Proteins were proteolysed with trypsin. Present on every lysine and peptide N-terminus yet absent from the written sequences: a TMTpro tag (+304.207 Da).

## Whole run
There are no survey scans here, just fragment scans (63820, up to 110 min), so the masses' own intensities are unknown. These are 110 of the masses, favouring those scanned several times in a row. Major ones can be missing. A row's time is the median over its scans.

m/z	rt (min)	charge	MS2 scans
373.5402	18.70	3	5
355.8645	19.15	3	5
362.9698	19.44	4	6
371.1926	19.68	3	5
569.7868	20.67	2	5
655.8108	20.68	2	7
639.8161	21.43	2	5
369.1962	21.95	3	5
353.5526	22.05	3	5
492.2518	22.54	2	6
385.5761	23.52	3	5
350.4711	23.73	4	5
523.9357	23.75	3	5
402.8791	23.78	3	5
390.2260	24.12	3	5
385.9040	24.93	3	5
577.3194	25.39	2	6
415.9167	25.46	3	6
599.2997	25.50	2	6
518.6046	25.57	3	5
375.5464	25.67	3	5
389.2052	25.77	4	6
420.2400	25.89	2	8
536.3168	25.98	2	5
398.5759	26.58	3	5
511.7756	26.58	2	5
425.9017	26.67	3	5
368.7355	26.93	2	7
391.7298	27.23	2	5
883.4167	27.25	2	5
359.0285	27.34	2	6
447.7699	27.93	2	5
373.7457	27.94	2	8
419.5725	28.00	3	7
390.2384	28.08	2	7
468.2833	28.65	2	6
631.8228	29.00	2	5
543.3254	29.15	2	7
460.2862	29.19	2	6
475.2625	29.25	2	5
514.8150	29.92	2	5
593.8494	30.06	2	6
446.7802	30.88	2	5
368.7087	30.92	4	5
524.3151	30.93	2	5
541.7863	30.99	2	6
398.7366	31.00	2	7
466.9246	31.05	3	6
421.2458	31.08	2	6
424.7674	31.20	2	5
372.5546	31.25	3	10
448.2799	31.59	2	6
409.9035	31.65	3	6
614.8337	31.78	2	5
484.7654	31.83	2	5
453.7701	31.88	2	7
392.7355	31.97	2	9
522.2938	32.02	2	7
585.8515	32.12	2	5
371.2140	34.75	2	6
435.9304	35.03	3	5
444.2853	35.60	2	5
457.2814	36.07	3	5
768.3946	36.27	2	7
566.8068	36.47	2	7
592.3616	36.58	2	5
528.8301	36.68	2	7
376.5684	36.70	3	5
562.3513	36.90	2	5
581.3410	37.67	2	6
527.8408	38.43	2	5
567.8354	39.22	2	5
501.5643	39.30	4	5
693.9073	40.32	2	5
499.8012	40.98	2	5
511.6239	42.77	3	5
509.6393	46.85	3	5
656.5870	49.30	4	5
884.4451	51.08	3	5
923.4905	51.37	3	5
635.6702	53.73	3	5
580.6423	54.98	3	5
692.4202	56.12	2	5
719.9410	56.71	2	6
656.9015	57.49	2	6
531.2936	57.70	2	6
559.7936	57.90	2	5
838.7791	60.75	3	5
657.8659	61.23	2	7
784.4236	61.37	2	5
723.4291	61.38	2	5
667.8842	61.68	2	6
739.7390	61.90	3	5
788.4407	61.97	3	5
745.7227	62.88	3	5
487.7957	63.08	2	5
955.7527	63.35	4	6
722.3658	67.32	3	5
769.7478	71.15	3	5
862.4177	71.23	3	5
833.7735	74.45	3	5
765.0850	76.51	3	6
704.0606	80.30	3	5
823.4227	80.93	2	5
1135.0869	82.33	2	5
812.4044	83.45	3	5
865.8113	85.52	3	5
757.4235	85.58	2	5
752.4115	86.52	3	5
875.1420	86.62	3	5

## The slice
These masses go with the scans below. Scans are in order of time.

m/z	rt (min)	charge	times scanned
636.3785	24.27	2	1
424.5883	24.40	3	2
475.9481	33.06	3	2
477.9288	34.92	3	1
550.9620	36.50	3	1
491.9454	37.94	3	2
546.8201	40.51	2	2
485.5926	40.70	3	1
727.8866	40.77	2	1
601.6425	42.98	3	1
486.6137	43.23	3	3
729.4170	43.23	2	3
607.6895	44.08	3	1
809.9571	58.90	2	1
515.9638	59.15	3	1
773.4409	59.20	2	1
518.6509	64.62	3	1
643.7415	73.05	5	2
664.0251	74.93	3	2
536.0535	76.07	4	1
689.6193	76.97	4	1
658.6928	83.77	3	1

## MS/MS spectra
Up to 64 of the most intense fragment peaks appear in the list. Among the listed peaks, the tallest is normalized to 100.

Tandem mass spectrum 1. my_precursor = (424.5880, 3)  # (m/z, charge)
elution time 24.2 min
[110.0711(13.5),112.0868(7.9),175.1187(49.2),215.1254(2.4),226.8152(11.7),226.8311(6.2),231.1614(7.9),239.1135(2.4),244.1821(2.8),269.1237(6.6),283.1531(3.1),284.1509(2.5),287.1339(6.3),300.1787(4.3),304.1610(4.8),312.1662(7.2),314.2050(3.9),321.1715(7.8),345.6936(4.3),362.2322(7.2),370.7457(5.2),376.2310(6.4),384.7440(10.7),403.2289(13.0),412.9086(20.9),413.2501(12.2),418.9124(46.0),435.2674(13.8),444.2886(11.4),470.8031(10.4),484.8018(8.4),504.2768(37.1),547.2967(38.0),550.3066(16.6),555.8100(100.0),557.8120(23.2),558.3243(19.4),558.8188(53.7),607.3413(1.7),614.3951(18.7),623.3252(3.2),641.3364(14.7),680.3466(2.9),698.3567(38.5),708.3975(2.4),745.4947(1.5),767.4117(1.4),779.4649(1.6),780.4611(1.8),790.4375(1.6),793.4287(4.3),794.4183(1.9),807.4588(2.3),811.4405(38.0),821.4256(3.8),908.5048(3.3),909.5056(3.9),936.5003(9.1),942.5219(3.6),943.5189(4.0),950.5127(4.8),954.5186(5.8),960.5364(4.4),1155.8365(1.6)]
Rank 1: RIGHTVER
ID confidence: secure, 99%
Close rivals: nothing close
Ion assignments: {"y1": 175.12, "precursor-NH3(3+)": 418.91, "y6": 698.36, "y7": 811.44, "y4": 504.28, "b3-NH3": 614.40, "y5": 641.34, "b5(2+)": 435.27, "immonium H": 110.07, "y3": 403.23, "b4(2+)": 384.74, "b6(2+)": 484.80, "immonium R-NH3": 112.09, "b1(2+)": 231.16, "y5(2+)": 321.17, "y5-H2O(2+)": 312.17, "b4-NH3(2+)": 376.23, "y2-NH3": 287.13, "y2": 304.16, "y7-H2O": 793.43, "y5-H2O": 623.33, "y6-H2O": 680.35, "int HT": 239.11, "y7-NH3": 794.42}

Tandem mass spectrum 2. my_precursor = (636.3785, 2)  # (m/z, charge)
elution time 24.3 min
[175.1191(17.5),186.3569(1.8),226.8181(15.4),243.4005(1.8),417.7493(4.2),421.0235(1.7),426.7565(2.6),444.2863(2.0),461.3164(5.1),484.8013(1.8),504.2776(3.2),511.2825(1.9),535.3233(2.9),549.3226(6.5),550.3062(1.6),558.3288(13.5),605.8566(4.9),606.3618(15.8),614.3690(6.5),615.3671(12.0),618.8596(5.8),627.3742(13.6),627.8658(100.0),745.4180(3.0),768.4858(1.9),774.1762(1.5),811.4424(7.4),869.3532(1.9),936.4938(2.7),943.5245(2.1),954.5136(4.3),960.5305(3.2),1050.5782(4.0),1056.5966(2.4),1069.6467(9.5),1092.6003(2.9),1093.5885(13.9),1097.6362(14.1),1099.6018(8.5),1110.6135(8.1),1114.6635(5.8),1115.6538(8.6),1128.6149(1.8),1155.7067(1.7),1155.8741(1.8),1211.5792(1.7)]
The same neutral mass as scan 1, at another charge and at about the same time. Shared peaks include that scan's b6(2+), y1, y4 and y7.
Rank 1: RIGHTVER
ID confidence: favoured, 75%
Close rivals: nothing close
Ion assignments: {"precursor-NH3(2+)": 627.87, "y1": 175.12, "b7": 1097.64, "precursor-H2O(2+)": 627.37, "a7": 1069.65, "y7": 811.44, "b7(2+)": 549.32, "b1": 461.32, "y4": 504.28, "b5-NH3(2+)": 426.76, "b4": 768.49, "b6(2+)": 484.80}

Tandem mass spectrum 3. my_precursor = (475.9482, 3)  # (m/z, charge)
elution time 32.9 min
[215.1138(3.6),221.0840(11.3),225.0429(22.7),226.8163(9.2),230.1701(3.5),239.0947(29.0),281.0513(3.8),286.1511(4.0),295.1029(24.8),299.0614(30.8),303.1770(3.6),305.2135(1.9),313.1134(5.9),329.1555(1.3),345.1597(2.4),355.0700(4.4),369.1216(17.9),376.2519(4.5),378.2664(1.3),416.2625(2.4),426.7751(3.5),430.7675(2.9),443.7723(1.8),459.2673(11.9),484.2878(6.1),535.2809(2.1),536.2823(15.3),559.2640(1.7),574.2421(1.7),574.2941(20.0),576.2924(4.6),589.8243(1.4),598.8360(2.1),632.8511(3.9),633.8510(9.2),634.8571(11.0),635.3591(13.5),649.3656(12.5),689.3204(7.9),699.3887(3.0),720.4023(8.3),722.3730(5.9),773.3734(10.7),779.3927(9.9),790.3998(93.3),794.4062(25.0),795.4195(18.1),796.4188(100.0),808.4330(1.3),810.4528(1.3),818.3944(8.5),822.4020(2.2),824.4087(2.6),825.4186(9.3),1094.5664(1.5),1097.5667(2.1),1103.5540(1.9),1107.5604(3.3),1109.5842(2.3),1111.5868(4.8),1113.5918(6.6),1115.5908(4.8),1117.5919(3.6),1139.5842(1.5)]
Rank 1: unknown

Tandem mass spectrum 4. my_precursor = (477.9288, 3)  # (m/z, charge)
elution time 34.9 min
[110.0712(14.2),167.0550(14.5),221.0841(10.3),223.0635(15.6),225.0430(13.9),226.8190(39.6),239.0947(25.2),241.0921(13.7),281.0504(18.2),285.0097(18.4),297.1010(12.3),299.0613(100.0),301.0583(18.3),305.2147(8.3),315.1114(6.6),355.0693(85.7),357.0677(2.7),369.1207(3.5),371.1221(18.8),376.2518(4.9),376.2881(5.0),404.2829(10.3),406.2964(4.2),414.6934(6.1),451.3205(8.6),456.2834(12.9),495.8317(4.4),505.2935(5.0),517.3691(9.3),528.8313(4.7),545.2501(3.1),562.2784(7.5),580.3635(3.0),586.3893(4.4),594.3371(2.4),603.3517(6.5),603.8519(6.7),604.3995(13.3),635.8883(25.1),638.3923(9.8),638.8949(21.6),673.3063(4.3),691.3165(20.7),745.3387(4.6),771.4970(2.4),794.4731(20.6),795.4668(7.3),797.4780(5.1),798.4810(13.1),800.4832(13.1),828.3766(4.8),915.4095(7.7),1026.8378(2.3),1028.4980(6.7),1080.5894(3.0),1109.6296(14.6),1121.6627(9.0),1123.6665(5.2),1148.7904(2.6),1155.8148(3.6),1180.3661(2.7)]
Rank 1: VISHEQQMR
ID confidence: secure, 99%
Close rivals: nothing close
Ion assignments: {"y5": 691.32, "immonium H": 110.07, "b3": 604.40, "b1": 404.28, "b2": 517.37, "cleaved tag": 305.21, "y7": 915.41, "y4": 562.28, "y8": 1028.50, "y6(2+)": 414.69, "a1": 376.29, "y6": 828.38, "b3-H2O": 586.39, "y5-H2O": 673.31, "y4-NH3": 545.25}

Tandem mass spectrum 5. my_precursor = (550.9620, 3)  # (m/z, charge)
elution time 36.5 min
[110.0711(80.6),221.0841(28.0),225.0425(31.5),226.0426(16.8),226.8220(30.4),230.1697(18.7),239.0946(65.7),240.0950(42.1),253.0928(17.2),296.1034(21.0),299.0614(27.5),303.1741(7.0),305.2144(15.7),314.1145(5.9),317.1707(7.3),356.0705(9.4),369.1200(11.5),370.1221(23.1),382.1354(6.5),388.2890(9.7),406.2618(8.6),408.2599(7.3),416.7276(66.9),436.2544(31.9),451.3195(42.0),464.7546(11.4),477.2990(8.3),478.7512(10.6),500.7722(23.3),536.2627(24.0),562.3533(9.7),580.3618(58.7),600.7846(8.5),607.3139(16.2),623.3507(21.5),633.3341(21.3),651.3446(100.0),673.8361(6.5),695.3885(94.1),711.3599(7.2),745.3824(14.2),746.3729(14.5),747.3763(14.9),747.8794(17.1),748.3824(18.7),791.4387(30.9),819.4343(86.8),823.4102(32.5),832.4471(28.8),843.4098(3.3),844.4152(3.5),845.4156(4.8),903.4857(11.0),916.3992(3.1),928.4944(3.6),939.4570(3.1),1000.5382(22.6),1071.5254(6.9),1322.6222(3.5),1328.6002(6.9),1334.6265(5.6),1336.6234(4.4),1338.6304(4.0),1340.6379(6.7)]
Rank 1: MNTPAHDEK
ID confidence: secure, 99%
Close rivals: nothing close
Ion assignments: {"b3": 651.34, "y3": 695.39, "b5": 819.43, "immonium H": 110.07, "y4(2+)": 416.73, "y2": 580.36, "y1": 451.32, "b1": 436.25, "a5": 791.44, "y4": 832.45, "b7(2+)": 536.26, "y6(2+)": 500.77, "y6": 1000.54, "a3": 623.35, "b3-H2O": 633.33, "int HD": 253.09, "cleaved tag": 305.21, "y5": 903.49, "b6(2+)": 478.75, "y2-H2O": 562.35, "b8(2+)": 600.78, "a1": 408.26, "b7": 1071.53, "int HDE": 382.14}

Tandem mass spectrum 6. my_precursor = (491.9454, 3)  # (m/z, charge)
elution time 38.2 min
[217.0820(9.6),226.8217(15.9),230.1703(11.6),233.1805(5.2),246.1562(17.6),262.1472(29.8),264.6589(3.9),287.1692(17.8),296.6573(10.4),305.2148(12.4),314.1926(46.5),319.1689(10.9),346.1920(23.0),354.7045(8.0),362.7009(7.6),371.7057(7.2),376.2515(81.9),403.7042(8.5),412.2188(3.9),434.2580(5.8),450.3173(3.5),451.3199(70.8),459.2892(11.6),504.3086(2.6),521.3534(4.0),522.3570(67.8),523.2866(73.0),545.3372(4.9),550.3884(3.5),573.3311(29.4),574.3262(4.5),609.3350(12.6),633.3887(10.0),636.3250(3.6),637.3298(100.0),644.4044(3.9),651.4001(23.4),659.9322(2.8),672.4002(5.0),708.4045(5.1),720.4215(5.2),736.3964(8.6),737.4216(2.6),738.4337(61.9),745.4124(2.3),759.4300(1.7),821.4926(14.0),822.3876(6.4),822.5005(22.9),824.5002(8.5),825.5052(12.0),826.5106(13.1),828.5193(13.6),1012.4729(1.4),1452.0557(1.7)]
Rank 1: AM[Oxidation]NVSEAK
ID confidence: secure, 99%
Close rivals: nothing close
Ion assignments: {"b3": 637.33, "b1": 376.25, "b2": 523.29, "y1": 451.32, "y2": 522.36, "y4": 738.43, "b3-CH4SO": 573.33, "y3": 651.40, "a3": 609.34, "cleaved tag": 305.21, "b2-CH4SO": 459.29, "y3-H2O": 633.39, "int SE": 217.08, "b4": 736.40, "y4-H2O": 720.42, "a4": 708.40, "b4-CH4SO": 672.40, "b5-CH4SO": 759.43}

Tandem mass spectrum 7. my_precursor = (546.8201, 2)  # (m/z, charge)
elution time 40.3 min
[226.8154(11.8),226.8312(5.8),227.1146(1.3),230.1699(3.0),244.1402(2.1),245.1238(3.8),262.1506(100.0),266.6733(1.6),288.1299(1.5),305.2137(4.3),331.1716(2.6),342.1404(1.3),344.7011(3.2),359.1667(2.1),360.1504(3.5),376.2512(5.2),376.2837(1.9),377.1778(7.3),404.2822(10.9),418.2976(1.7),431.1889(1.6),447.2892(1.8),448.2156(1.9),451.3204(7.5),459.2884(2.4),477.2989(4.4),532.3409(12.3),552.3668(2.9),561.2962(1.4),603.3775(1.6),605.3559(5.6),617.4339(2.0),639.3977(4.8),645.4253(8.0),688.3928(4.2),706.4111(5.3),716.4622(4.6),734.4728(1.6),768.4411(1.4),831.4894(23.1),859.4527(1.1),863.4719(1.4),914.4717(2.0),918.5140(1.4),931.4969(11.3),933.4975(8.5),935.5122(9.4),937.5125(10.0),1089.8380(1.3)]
Rank 1: VQIAN[Deamidated]SR
ID confidence: secure, 99%
Close rivals: nothing close
Ion assignments: {"y2": 262.15, "b5": 831.49, "b2": 532.34, "b1": 404.28, "b3": 645.43, "y3": 377.18, "b4": 716.46, "cleaved tag": 305.21, "y2-NH3": 245.12, "y3-NH3": 360.15, "y3-H2O": 359.17, "y2-H2O": 244.14, "a3": 617.43, "y4": 448.22, "a1": 376.28, "y4-NH3": 431.19, "y5": 561.30, "b6": 918.51}

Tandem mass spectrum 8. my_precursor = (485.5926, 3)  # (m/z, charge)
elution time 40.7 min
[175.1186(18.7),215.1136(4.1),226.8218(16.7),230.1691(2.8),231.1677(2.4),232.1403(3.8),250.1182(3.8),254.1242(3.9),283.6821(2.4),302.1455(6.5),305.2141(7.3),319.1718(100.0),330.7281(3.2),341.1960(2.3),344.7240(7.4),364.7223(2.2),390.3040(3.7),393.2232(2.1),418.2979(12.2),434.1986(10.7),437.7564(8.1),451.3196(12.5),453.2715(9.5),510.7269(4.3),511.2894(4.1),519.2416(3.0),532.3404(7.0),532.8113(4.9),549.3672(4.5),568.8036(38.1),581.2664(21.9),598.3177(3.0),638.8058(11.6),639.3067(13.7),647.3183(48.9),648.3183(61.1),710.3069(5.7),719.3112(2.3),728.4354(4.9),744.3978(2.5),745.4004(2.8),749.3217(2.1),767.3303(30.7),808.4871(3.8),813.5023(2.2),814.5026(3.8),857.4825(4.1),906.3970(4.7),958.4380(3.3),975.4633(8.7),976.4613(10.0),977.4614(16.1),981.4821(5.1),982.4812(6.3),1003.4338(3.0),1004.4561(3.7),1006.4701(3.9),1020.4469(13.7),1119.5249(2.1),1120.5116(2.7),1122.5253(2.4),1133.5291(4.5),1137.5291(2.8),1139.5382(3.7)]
Rank 1: LNRGEFDSGR
ID confidence: secure, 99%
Close rivals: nothing close
Ion assignments: {"y3": 319.17, "b7(2+)": 568.80, "y7": 767.33, "y5": 581.27, "y1": 175.12, "y9-NH3": 1020.45, "b1": 418.30, "y4": 434.20, "b5(2+)": 437.76, "b3(2+)": 344.72, "cleaved tag": 305.21, "b2": 532.34, "y3-NH3": 302.15, "y6": 710.31, "b4-NH3": 728.44, "y8-NH3": 906.40, "y9-NH3(2+)": 510.73, "y2-NH3": 215.11, "b6(2+)": 511.29, "b5-NH3": 857.48, "y2": 232.14, "a1": 390.30, "y9(2+)": 519.24, "b4-NH3(2+)": 364.72, "y7-H2O": 749.32}

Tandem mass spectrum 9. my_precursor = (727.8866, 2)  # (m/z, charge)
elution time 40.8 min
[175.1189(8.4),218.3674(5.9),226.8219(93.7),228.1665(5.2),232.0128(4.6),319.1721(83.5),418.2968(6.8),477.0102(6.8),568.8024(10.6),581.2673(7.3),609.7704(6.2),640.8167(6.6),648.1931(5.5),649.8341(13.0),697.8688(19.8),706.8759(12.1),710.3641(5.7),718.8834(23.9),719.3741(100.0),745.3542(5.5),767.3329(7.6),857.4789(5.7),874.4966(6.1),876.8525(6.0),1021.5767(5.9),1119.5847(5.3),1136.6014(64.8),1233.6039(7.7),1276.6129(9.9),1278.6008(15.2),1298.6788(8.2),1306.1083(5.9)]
Same neutral mass as scan 8, at another charge and at about the same time. Recurring here: that scan's b1, b7(2+), y1, y3, y5 and y7.
Rank 1: LNRGEFDSGR
ID confidence: secure, 99%
Close rivals: nothing close
Ion assignments: {"precursor-NH3(2+)": 719.37, "y3": 319.17, "b7": 1136.60, "precursor-H2O(2+)": 718.88, "b7(2+)": 568.80, "y1": 175.12, "y7": 767.33, "y5": 581.27, "b1": 418.30, "b5": 874.50, "b6": 1021.58, "b5-NH3": 857.48, "b7-NH3": 1119.58}

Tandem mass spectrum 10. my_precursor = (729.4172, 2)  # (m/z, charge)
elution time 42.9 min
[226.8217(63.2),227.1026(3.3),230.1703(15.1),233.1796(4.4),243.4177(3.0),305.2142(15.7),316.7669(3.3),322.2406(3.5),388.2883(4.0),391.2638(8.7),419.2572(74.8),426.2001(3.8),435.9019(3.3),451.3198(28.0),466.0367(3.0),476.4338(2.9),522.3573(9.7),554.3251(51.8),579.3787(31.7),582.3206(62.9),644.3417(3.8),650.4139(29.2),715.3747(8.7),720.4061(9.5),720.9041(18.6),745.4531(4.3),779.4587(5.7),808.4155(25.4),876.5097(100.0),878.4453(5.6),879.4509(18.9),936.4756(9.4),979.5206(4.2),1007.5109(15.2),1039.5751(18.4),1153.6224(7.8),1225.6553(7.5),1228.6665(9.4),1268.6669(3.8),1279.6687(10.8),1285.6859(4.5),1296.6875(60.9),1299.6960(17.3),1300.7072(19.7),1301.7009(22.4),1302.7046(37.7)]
Rank 1: NYPEAGAK
ID confidence: secure, 99%
Close rivals: nothing close
Ion assignments: {"y6": 876.51, "b1": 419.26, "b2": 582.32, "a2": 554.33, "y3": 579.38, "y4": 650.41, "y1": 451.32, "b4": 808.42, "b5": 879.45, "precursor-NH3(2+)": 720.90, "y7": 1039.58, "cleaved tag": 305.21, "b7": 1007.51, "y2": 522.36, "precursor-H2O(2+)": 720.41, "b6": 936.48, "a1": 391.26, "y5": 779.46, "a7": 979.52, "int PEAGA": 426.20, "int PE": 227.10}

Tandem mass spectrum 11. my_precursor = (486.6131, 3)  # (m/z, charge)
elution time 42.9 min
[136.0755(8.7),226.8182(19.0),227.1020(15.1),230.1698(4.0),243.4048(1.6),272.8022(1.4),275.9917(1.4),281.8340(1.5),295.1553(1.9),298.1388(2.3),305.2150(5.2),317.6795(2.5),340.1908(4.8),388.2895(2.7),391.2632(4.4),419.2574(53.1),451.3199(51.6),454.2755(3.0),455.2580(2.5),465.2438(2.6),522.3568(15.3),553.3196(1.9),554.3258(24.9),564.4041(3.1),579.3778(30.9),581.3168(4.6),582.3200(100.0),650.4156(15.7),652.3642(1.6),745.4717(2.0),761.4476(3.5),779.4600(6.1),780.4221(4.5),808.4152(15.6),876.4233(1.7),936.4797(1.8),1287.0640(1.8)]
The same neutral mass as scan 10, at another charge and at about the same time. Shared peaks include scan 10's b2, b4, b6, y1, y2, y3, y4 and y5.
Rank 1: NYPEAGAK
ID confidence: secure, 99%
Close rivals: nothing close
Ion assignments: {"b2": 582.32, "b1": 419.26, "y1": 451.32, "y3": 579.38, "a2": 554.33, "y4": 650.42, "b4": 808.42, "y2": 522.36, "int PE": 227.10, "immonium Y": 136.08, "y5": 779.46, "cleaved tag": 305.22, "a4": 780.42, "a1": 391.26, "y5-H2O": 761.45, "int PEA": 298.14, "b6": 936.48}

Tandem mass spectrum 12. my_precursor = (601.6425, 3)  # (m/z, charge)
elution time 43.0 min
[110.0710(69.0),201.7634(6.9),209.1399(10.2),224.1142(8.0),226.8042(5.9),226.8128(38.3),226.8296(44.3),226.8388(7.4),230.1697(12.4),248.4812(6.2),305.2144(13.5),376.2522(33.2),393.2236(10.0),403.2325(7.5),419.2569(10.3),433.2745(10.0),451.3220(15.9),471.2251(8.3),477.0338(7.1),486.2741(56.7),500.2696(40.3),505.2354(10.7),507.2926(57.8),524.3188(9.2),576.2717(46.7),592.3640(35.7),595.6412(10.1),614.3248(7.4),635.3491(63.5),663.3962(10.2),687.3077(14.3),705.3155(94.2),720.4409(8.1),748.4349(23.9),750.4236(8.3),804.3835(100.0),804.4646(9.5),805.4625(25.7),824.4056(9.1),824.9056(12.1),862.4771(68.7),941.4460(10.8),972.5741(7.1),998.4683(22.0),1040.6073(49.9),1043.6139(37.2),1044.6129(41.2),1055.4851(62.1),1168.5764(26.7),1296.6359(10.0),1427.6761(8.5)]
Rank 1: AMQLGGHVEASNER
ID confidence: secure, 99%
Close rivals: nothing close
Ion assignments: {"y7": 804.38, "y6": 705.32, "immonium H": 110.07, "b6": 862.48, "b3": 635.35, "y10": 1055.49, "b2": 507.29, "y5": 576.27, "b7(2+)": 500.27, "b1": 376.25, "y11": 1168.58, "b5": 805.46, "b4": 748.43, "y9": 998.47, "y6-H2O": 687.31, "cleaved tag": 305.21, "y8": 941.45, "y4": 505.24, "precursor-H2O(3+)": 595.64, "y12": 1296.64, "y13": 1427.68, "y8(2+)": 471.23, "a4": 720.44, "b9(2+)": 614.32}

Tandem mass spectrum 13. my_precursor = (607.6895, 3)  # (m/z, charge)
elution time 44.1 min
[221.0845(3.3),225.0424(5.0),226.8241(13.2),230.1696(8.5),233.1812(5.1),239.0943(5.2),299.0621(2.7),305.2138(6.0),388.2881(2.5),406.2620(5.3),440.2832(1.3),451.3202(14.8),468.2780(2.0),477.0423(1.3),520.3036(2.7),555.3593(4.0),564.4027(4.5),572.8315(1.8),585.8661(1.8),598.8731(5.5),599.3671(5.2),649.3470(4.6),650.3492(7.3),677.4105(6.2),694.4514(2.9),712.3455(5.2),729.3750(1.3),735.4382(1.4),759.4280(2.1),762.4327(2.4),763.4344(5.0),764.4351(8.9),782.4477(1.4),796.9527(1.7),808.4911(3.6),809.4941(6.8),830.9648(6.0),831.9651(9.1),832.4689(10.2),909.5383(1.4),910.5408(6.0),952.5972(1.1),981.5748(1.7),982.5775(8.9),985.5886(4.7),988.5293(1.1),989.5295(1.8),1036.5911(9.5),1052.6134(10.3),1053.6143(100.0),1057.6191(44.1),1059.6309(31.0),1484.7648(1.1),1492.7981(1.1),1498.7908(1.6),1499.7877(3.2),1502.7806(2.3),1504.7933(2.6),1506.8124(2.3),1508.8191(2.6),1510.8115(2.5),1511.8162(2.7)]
Rank 1: YEDKPEK
ID confidence: uncertain, 50%
Close rivals: nothing close
Ion assignments: {"y1": 451.32, "y3": 677.41, "cleaved tag": 305.21, "b3": 712.35, "y4(2+)": 555.36, "b1": 468.28, "b4(2+)": 572.83, "a1": 440.28}

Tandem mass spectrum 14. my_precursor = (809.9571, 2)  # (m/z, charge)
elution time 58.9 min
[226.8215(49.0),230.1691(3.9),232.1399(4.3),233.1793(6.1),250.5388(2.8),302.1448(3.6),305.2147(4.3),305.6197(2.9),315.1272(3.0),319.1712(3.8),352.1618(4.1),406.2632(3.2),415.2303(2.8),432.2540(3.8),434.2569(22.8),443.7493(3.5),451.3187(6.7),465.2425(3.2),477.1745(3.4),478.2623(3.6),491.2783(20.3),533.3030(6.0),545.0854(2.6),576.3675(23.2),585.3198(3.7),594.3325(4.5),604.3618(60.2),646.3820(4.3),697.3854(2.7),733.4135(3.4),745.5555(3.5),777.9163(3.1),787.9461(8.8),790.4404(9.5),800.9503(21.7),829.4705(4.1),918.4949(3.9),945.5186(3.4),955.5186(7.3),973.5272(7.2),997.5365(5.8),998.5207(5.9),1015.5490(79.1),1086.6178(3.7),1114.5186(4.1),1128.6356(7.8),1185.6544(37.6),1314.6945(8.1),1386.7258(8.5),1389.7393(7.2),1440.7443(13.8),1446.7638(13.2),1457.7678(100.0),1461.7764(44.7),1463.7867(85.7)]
Rank 1: EGLPQGSITLSGR
ID confidence: secure, 99%
Close rivals: nothing close
Ion assignments: {"y10": 1015.55, "b3": 604.36, "y12": 1185.65, "a3": 576.37, "b1": 434.26, "precursor-H2O(2+)": 800.95, "b2": 491.28, "y8": 790.44, "y11": 1128.64, "b7-H2O": 955.52, "b7": 973.53, "y5": 533.30, "y10-NH3": 998.52, "y10-H2O": 997.54, "y2": 232.14, "cleaved tag": 305.21, "y6": 646.38, "b5": 829.47, "y9": 918.49, "y4": 432.25, "y3": 319.17, "b8": 1086.62, "y3-NH3": 302.14, "y7": 733.41, "a1": 406.26, "y4-NH3": 415.23}

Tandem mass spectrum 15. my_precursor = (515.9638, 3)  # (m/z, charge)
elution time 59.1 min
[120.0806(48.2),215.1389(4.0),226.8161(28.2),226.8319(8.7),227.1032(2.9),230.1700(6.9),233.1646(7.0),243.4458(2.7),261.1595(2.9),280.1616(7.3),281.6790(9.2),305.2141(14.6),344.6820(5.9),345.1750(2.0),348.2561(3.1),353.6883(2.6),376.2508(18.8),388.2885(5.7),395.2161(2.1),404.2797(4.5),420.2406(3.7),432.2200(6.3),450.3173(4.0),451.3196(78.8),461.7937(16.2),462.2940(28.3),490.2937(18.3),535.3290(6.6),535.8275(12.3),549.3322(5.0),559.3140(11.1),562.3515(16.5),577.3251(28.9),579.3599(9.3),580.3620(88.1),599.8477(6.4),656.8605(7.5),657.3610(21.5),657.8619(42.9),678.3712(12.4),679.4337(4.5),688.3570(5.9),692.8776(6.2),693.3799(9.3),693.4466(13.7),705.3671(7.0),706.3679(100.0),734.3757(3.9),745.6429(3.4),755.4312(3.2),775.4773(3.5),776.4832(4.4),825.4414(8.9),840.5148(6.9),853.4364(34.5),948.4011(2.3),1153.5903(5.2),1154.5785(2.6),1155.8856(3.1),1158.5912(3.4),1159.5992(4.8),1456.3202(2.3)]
Rank 1: ANSEFLEK
ID confidence: secure, 99%
Close rivals: nothing close
Ion assignments: {"b4": 706.37, "y2": 580.36, "y1": 451.32, "immonium F": 120.08, "b5": 853.44, "b3": 577.33, "a2": 462.29, "b1": 376.25, "b2": 490.29, "y2-H2O": 562.35, "cleaved tag": 305.21, "y3": 693.45, "a4": 678.37, "b3-H2O": 559.31, "y2-H2O(2+)": 281.68, "a5": 825.44, "int FL-CO": 233.16, "y4": 840.51, "b4-H2O": 688.36, "a3": 549.33, "a1": 348.26, "int FL": 261.16}

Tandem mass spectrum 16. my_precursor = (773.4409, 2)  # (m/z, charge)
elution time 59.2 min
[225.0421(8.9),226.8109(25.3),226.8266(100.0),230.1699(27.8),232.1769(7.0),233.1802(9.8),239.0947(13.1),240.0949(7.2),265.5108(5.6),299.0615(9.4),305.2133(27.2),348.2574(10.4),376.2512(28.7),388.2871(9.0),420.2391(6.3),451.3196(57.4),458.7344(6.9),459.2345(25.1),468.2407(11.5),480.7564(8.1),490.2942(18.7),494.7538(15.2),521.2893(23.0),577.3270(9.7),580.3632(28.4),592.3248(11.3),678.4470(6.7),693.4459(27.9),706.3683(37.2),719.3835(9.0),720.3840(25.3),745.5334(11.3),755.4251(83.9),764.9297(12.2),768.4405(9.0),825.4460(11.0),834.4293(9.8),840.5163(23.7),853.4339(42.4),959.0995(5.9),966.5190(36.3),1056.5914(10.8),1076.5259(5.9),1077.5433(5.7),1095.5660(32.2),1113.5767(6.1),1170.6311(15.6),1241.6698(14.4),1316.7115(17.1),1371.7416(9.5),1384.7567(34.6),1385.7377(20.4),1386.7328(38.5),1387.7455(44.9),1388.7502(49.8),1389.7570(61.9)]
Same neutral mass as scan 15, in a different charge state and at about the same time. Shared peaks include scan 15's b2, b3, b4, b5, y1, y2, y3 and y4.
Rank 1: ANSEFLEK
ID confidence: secure, 99%
Close rivals: nothing close
Ion assignments: {"y1": 451.32, "b5": 853.43, "b4": 706.37, "b6": 966.52, "b7": 1095.57, "b1": 376.25, "y2": 580.36, "y3": 693.45, "cleaved tag": 305.21, "y4": 840.52, "b2": 490.29, "y7": 1170.63, "precursor-NH3(2+)": 764.93, "a5": 825.45, "y6": 1056.59, "a1": 348.26, "b3": 577.33, "b7-H2O": 1077.54}

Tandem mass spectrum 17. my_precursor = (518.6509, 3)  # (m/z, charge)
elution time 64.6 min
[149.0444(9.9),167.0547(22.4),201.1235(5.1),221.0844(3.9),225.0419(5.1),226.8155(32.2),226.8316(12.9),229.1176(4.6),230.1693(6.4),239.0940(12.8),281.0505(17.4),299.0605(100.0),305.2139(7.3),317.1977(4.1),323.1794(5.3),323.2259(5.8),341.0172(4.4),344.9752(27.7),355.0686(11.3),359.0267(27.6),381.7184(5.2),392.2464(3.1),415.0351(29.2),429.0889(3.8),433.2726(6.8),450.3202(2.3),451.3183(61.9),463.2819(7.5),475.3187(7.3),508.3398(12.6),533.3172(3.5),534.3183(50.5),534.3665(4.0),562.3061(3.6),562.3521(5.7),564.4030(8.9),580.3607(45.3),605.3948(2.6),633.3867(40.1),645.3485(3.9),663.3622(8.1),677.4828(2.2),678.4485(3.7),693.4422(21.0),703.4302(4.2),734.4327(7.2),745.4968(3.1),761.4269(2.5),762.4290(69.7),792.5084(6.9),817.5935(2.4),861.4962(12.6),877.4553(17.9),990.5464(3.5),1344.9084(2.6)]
Rank 1: SAAVEVLEK
ID confidence: secure, 99%
Close rivals: nothing close
Ion assignments: {"b5": 762.43, "y1": 451.32, "b3": 534.32, "y2": 580.36, "b4": 633.39, "y3": 693.44, "b6": 861.50, "b2": 463.28, "cleaved tag": 305.21, "a5": 734.43, "y4": 792.51, "y2-H2O": 562.35, "int VE-CO": 201.12, "int VE": 229.12, "b1": 392.25, "a4": 605.39}

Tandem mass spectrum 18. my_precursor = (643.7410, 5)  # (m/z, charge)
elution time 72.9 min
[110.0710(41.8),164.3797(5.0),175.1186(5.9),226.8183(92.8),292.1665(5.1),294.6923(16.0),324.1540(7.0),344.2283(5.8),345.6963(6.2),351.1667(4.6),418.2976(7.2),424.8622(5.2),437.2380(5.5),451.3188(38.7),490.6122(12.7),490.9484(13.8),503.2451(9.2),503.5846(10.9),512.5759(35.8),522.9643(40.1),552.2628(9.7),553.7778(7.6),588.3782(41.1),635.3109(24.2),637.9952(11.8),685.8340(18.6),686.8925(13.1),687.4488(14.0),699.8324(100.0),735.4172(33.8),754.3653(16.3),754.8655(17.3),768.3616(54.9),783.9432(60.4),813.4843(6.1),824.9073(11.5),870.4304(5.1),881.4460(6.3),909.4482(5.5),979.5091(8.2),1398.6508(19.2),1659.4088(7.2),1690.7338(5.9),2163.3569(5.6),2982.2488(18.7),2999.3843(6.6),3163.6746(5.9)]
Rank 1: RNDTEWYEHLPPEIDSQLVHK
ID confidence: secure, 99%
Close rivals: nothing close
Ion assignments: {"b8(2+)": 699.83, "y11(2+)": 783.94, "b9(2+)": 768.36, "immonium H": 110.07, "y2": 588.38, "y11(3+)": 522.96, "y1": 451.32, "b9(3+)": 512.58, "y10(2+)": 735.42, "b7(2+)": 635.31, "b8": 1398.65, "y2(2+)": 294.69, "y3": 687.45, "y10(3+) isotope": 490.95, "y9(2+)": 686.89, "y10(3+)": 490.61, "b10(2+)": 824.91, "int PPEID": 552.26, "b6(2+)": 553.78, "int PPE": 324.15, "b3(2+)": 345.70, "y3(2+)": 344.23, "int LPPE": 437.24}

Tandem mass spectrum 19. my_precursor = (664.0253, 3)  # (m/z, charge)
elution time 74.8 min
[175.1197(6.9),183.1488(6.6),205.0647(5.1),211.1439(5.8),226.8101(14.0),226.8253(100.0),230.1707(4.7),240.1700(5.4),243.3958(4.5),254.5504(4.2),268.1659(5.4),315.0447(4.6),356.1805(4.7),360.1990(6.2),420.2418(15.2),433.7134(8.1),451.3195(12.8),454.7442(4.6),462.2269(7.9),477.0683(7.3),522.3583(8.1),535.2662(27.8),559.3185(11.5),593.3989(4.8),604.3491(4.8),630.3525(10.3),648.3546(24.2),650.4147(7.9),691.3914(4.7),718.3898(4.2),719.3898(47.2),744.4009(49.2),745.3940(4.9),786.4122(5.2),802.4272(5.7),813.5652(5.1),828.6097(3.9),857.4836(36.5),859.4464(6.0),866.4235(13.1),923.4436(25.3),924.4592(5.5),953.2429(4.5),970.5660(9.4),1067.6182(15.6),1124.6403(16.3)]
Rank 1: DDIAM[Oxidation]GPLINAAALER
ID confidence: secure, 99%
Close rivals: nothing close
Ion assignments: {"y7": 744.40, "b4": 719.39, "y8": 857.48, "b2": 535.27, "b6": 923.44, "b3": 648.35, "y11": 1124.64, "y10": 1067.62, "b1": 420.24, "b5": 866.42, "y5": 559.32, "y6": 630.35, "y9": 970.57, "y1": 175.12, "int PL-CO": 183.15, "b6-CH4SO": 859.45, "int PL": 211.14, "b5-CH4SO": 802.43, "int GPL": 268.17, "int M[Oxidation]G": 205.06, "a4": 691.39}

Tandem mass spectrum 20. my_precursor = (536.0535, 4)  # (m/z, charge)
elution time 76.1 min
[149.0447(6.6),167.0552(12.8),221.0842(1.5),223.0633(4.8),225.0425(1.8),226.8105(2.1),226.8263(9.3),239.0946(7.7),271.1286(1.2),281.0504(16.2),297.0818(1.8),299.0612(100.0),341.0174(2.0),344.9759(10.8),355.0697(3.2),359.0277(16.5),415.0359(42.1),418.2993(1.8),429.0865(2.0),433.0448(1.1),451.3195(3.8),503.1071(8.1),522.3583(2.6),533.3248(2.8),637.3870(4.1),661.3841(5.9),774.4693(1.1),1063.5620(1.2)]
Rank 1: IDQLSSDVQTLN[Deamidated]AK
ID confidence: probable, 85%
Close rivals: nothing close
Ion assignments: {"b3": 661.38, "y3": 637.39, "y1": 451.32, "b2": 533.32, "y2": 522.36, "b1": 418.30, "b7": 1063.56, "b4": 774.47}

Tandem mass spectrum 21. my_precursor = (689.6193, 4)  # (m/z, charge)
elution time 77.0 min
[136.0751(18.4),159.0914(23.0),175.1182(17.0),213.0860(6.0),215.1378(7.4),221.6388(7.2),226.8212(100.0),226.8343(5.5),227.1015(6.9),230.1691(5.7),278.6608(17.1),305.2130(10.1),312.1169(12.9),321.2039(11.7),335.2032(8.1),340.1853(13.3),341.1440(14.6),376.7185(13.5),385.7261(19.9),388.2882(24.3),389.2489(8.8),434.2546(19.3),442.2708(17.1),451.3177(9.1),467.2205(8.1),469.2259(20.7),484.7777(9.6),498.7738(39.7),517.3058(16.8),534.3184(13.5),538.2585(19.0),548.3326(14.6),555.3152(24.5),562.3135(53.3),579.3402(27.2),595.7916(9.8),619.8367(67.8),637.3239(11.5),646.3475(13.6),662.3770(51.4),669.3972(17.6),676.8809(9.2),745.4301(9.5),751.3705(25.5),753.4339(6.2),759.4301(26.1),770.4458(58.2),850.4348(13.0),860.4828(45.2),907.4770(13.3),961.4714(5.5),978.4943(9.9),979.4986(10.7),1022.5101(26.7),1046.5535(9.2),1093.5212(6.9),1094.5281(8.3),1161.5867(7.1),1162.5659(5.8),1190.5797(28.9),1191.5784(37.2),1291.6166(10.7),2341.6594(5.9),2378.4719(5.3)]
Rank 1: HNITPEIELITPDQVNVAYER
ID confidence: secure, 99%
Close rivals: nothing close
Ion assignments: {"b8(2+)": 619.84, "b4": 770.45, "b6(2+)": 498.77, "y10 isotope": 1191.58, "y10": 1190.58, "y6": 751.37, "b7(2+)": 555.32, "int PEIE": 469.23, "b4(2+)": 385.73, "b5(2+)": 434.25, "y4": 538.26, "immonium Y": 136.08, "b3": 669.40, "b1": 442.27, "b2(2+)": 278.66, "y1": 175.12, "int PDQ": 341.14, "b4-H2O(2+)": 376.72, "int PEI": 340.19, "y7": 850.43, "y5": 637.32, "y8 isotope": 979.50, "y11": 1291.62, "cleaved tag": 305.21, "y8": 978.49, "y10(2+)": 595.79, "y9 isotope": 1094.53, "b3(2+)": 335.20, "y3": 467.22, "int IT": 215.14, "b1(2+)": 221.64, "y9": 1093.52, "int PE": 227.10, "int PD": 213.09, "y8-NH3": 961.47}

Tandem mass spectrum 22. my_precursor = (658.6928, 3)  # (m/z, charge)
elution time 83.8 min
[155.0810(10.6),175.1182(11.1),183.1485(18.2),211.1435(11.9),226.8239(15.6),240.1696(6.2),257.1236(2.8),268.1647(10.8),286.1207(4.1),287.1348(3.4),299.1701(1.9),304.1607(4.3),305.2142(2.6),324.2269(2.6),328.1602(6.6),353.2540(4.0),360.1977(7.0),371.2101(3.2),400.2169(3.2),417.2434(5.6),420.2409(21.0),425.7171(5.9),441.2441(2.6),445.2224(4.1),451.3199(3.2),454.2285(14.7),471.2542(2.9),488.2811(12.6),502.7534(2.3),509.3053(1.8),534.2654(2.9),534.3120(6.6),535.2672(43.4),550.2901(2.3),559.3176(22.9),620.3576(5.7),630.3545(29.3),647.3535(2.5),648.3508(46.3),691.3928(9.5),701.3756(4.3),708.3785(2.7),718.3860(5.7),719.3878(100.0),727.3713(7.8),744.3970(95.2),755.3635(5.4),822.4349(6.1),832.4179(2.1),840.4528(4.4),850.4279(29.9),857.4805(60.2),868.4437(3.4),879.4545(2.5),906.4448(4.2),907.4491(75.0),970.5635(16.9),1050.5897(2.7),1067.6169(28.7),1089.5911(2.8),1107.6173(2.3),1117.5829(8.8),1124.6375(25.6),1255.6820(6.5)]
Compared with scan 19, this peptide measures about 16.00 Da lighter. Recurring here: that scan's y1, y5, y6, y7, y8, y9, y10 and y11. Moved by the same mass: scan 19's b5 to 850.43, b6 to 907.45.
Rank 1: DDIAMGPLINAAALER
ID confidence: secure, 99%
Close rivals: nothing close
Ion assignments: {"b4": 719.39, "y7": 744.40, "b6": 907.45, "y8": 857.48, "b3": 648.35, "b2": 535.27, "b5": 850.43, "y6": 630.35, "y10": 1067.62, "y11": 1124.64, "y5": 559.32, "b1": 420.24, "int PL-CO": 183.15, "y9": 970.56, "y4": 488.28, "int PL": 211.14, "y1": 175.12, "int GPL": 268.16, "int GP": 155.08, "a4": 691.39, "b8": 1117.58, "y7-NH3": 727.37, "int NAAA": 328.16, "y10(2+)": 534.31, "y12": 1255.68, "a5": 822.43, "a3": 620.36, "y3": 417.24, "y8-NH3": 840.45, "y2": 304.16, "b4-H2O": 701.38, "int MGP": 286.12, "y2-NH3": 287.13, "y3-NH3": 400.22, "y4-NH3": 471.25, "int NAA": 257.12, "a8": 1089.59, "y10-NH3": 1050.59, "int PLI": 324.23, "cleaved tag": 305.21, "a6": 879.45, "y11-NH3": 1107.62, "b5-H2O": 832.42, "int INA": 299.17, "int PLINA": 509.31}

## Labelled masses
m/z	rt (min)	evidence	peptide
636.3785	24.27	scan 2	RIGHTVER (uncertain)
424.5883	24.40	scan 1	RIGHTVER
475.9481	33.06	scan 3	unknown
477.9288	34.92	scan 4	VISHEQQMR
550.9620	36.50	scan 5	MNTPAHDEK
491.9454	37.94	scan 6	AM[Oxidation]NVSEAK
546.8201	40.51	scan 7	VQIAN[Deamidated]SR
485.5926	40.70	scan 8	LNRGEFDSGR
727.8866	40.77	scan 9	LNRGEFDSGR
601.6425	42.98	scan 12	AMQLGGHVEASNER
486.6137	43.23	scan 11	NYPEAGAK
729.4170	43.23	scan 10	NYPEAGAK
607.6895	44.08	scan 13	YEDKPEK (uncertain)
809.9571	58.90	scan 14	EGLPQGSITLSGR
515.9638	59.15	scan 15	ANSEFLEK
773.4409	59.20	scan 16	ANSEFLEK
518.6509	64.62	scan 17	SAAVEVLEK
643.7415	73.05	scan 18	RNDTEWYEHLPPEIDSQLVHK
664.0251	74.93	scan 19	DDIAM[Oxidation]GPLINAAALER
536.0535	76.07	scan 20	IDQLSSDVQTLN[Deamidated]AK
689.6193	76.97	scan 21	HNITPEIELITPDQVNVAYER
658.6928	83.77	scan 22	DDIAMGPLINAAALER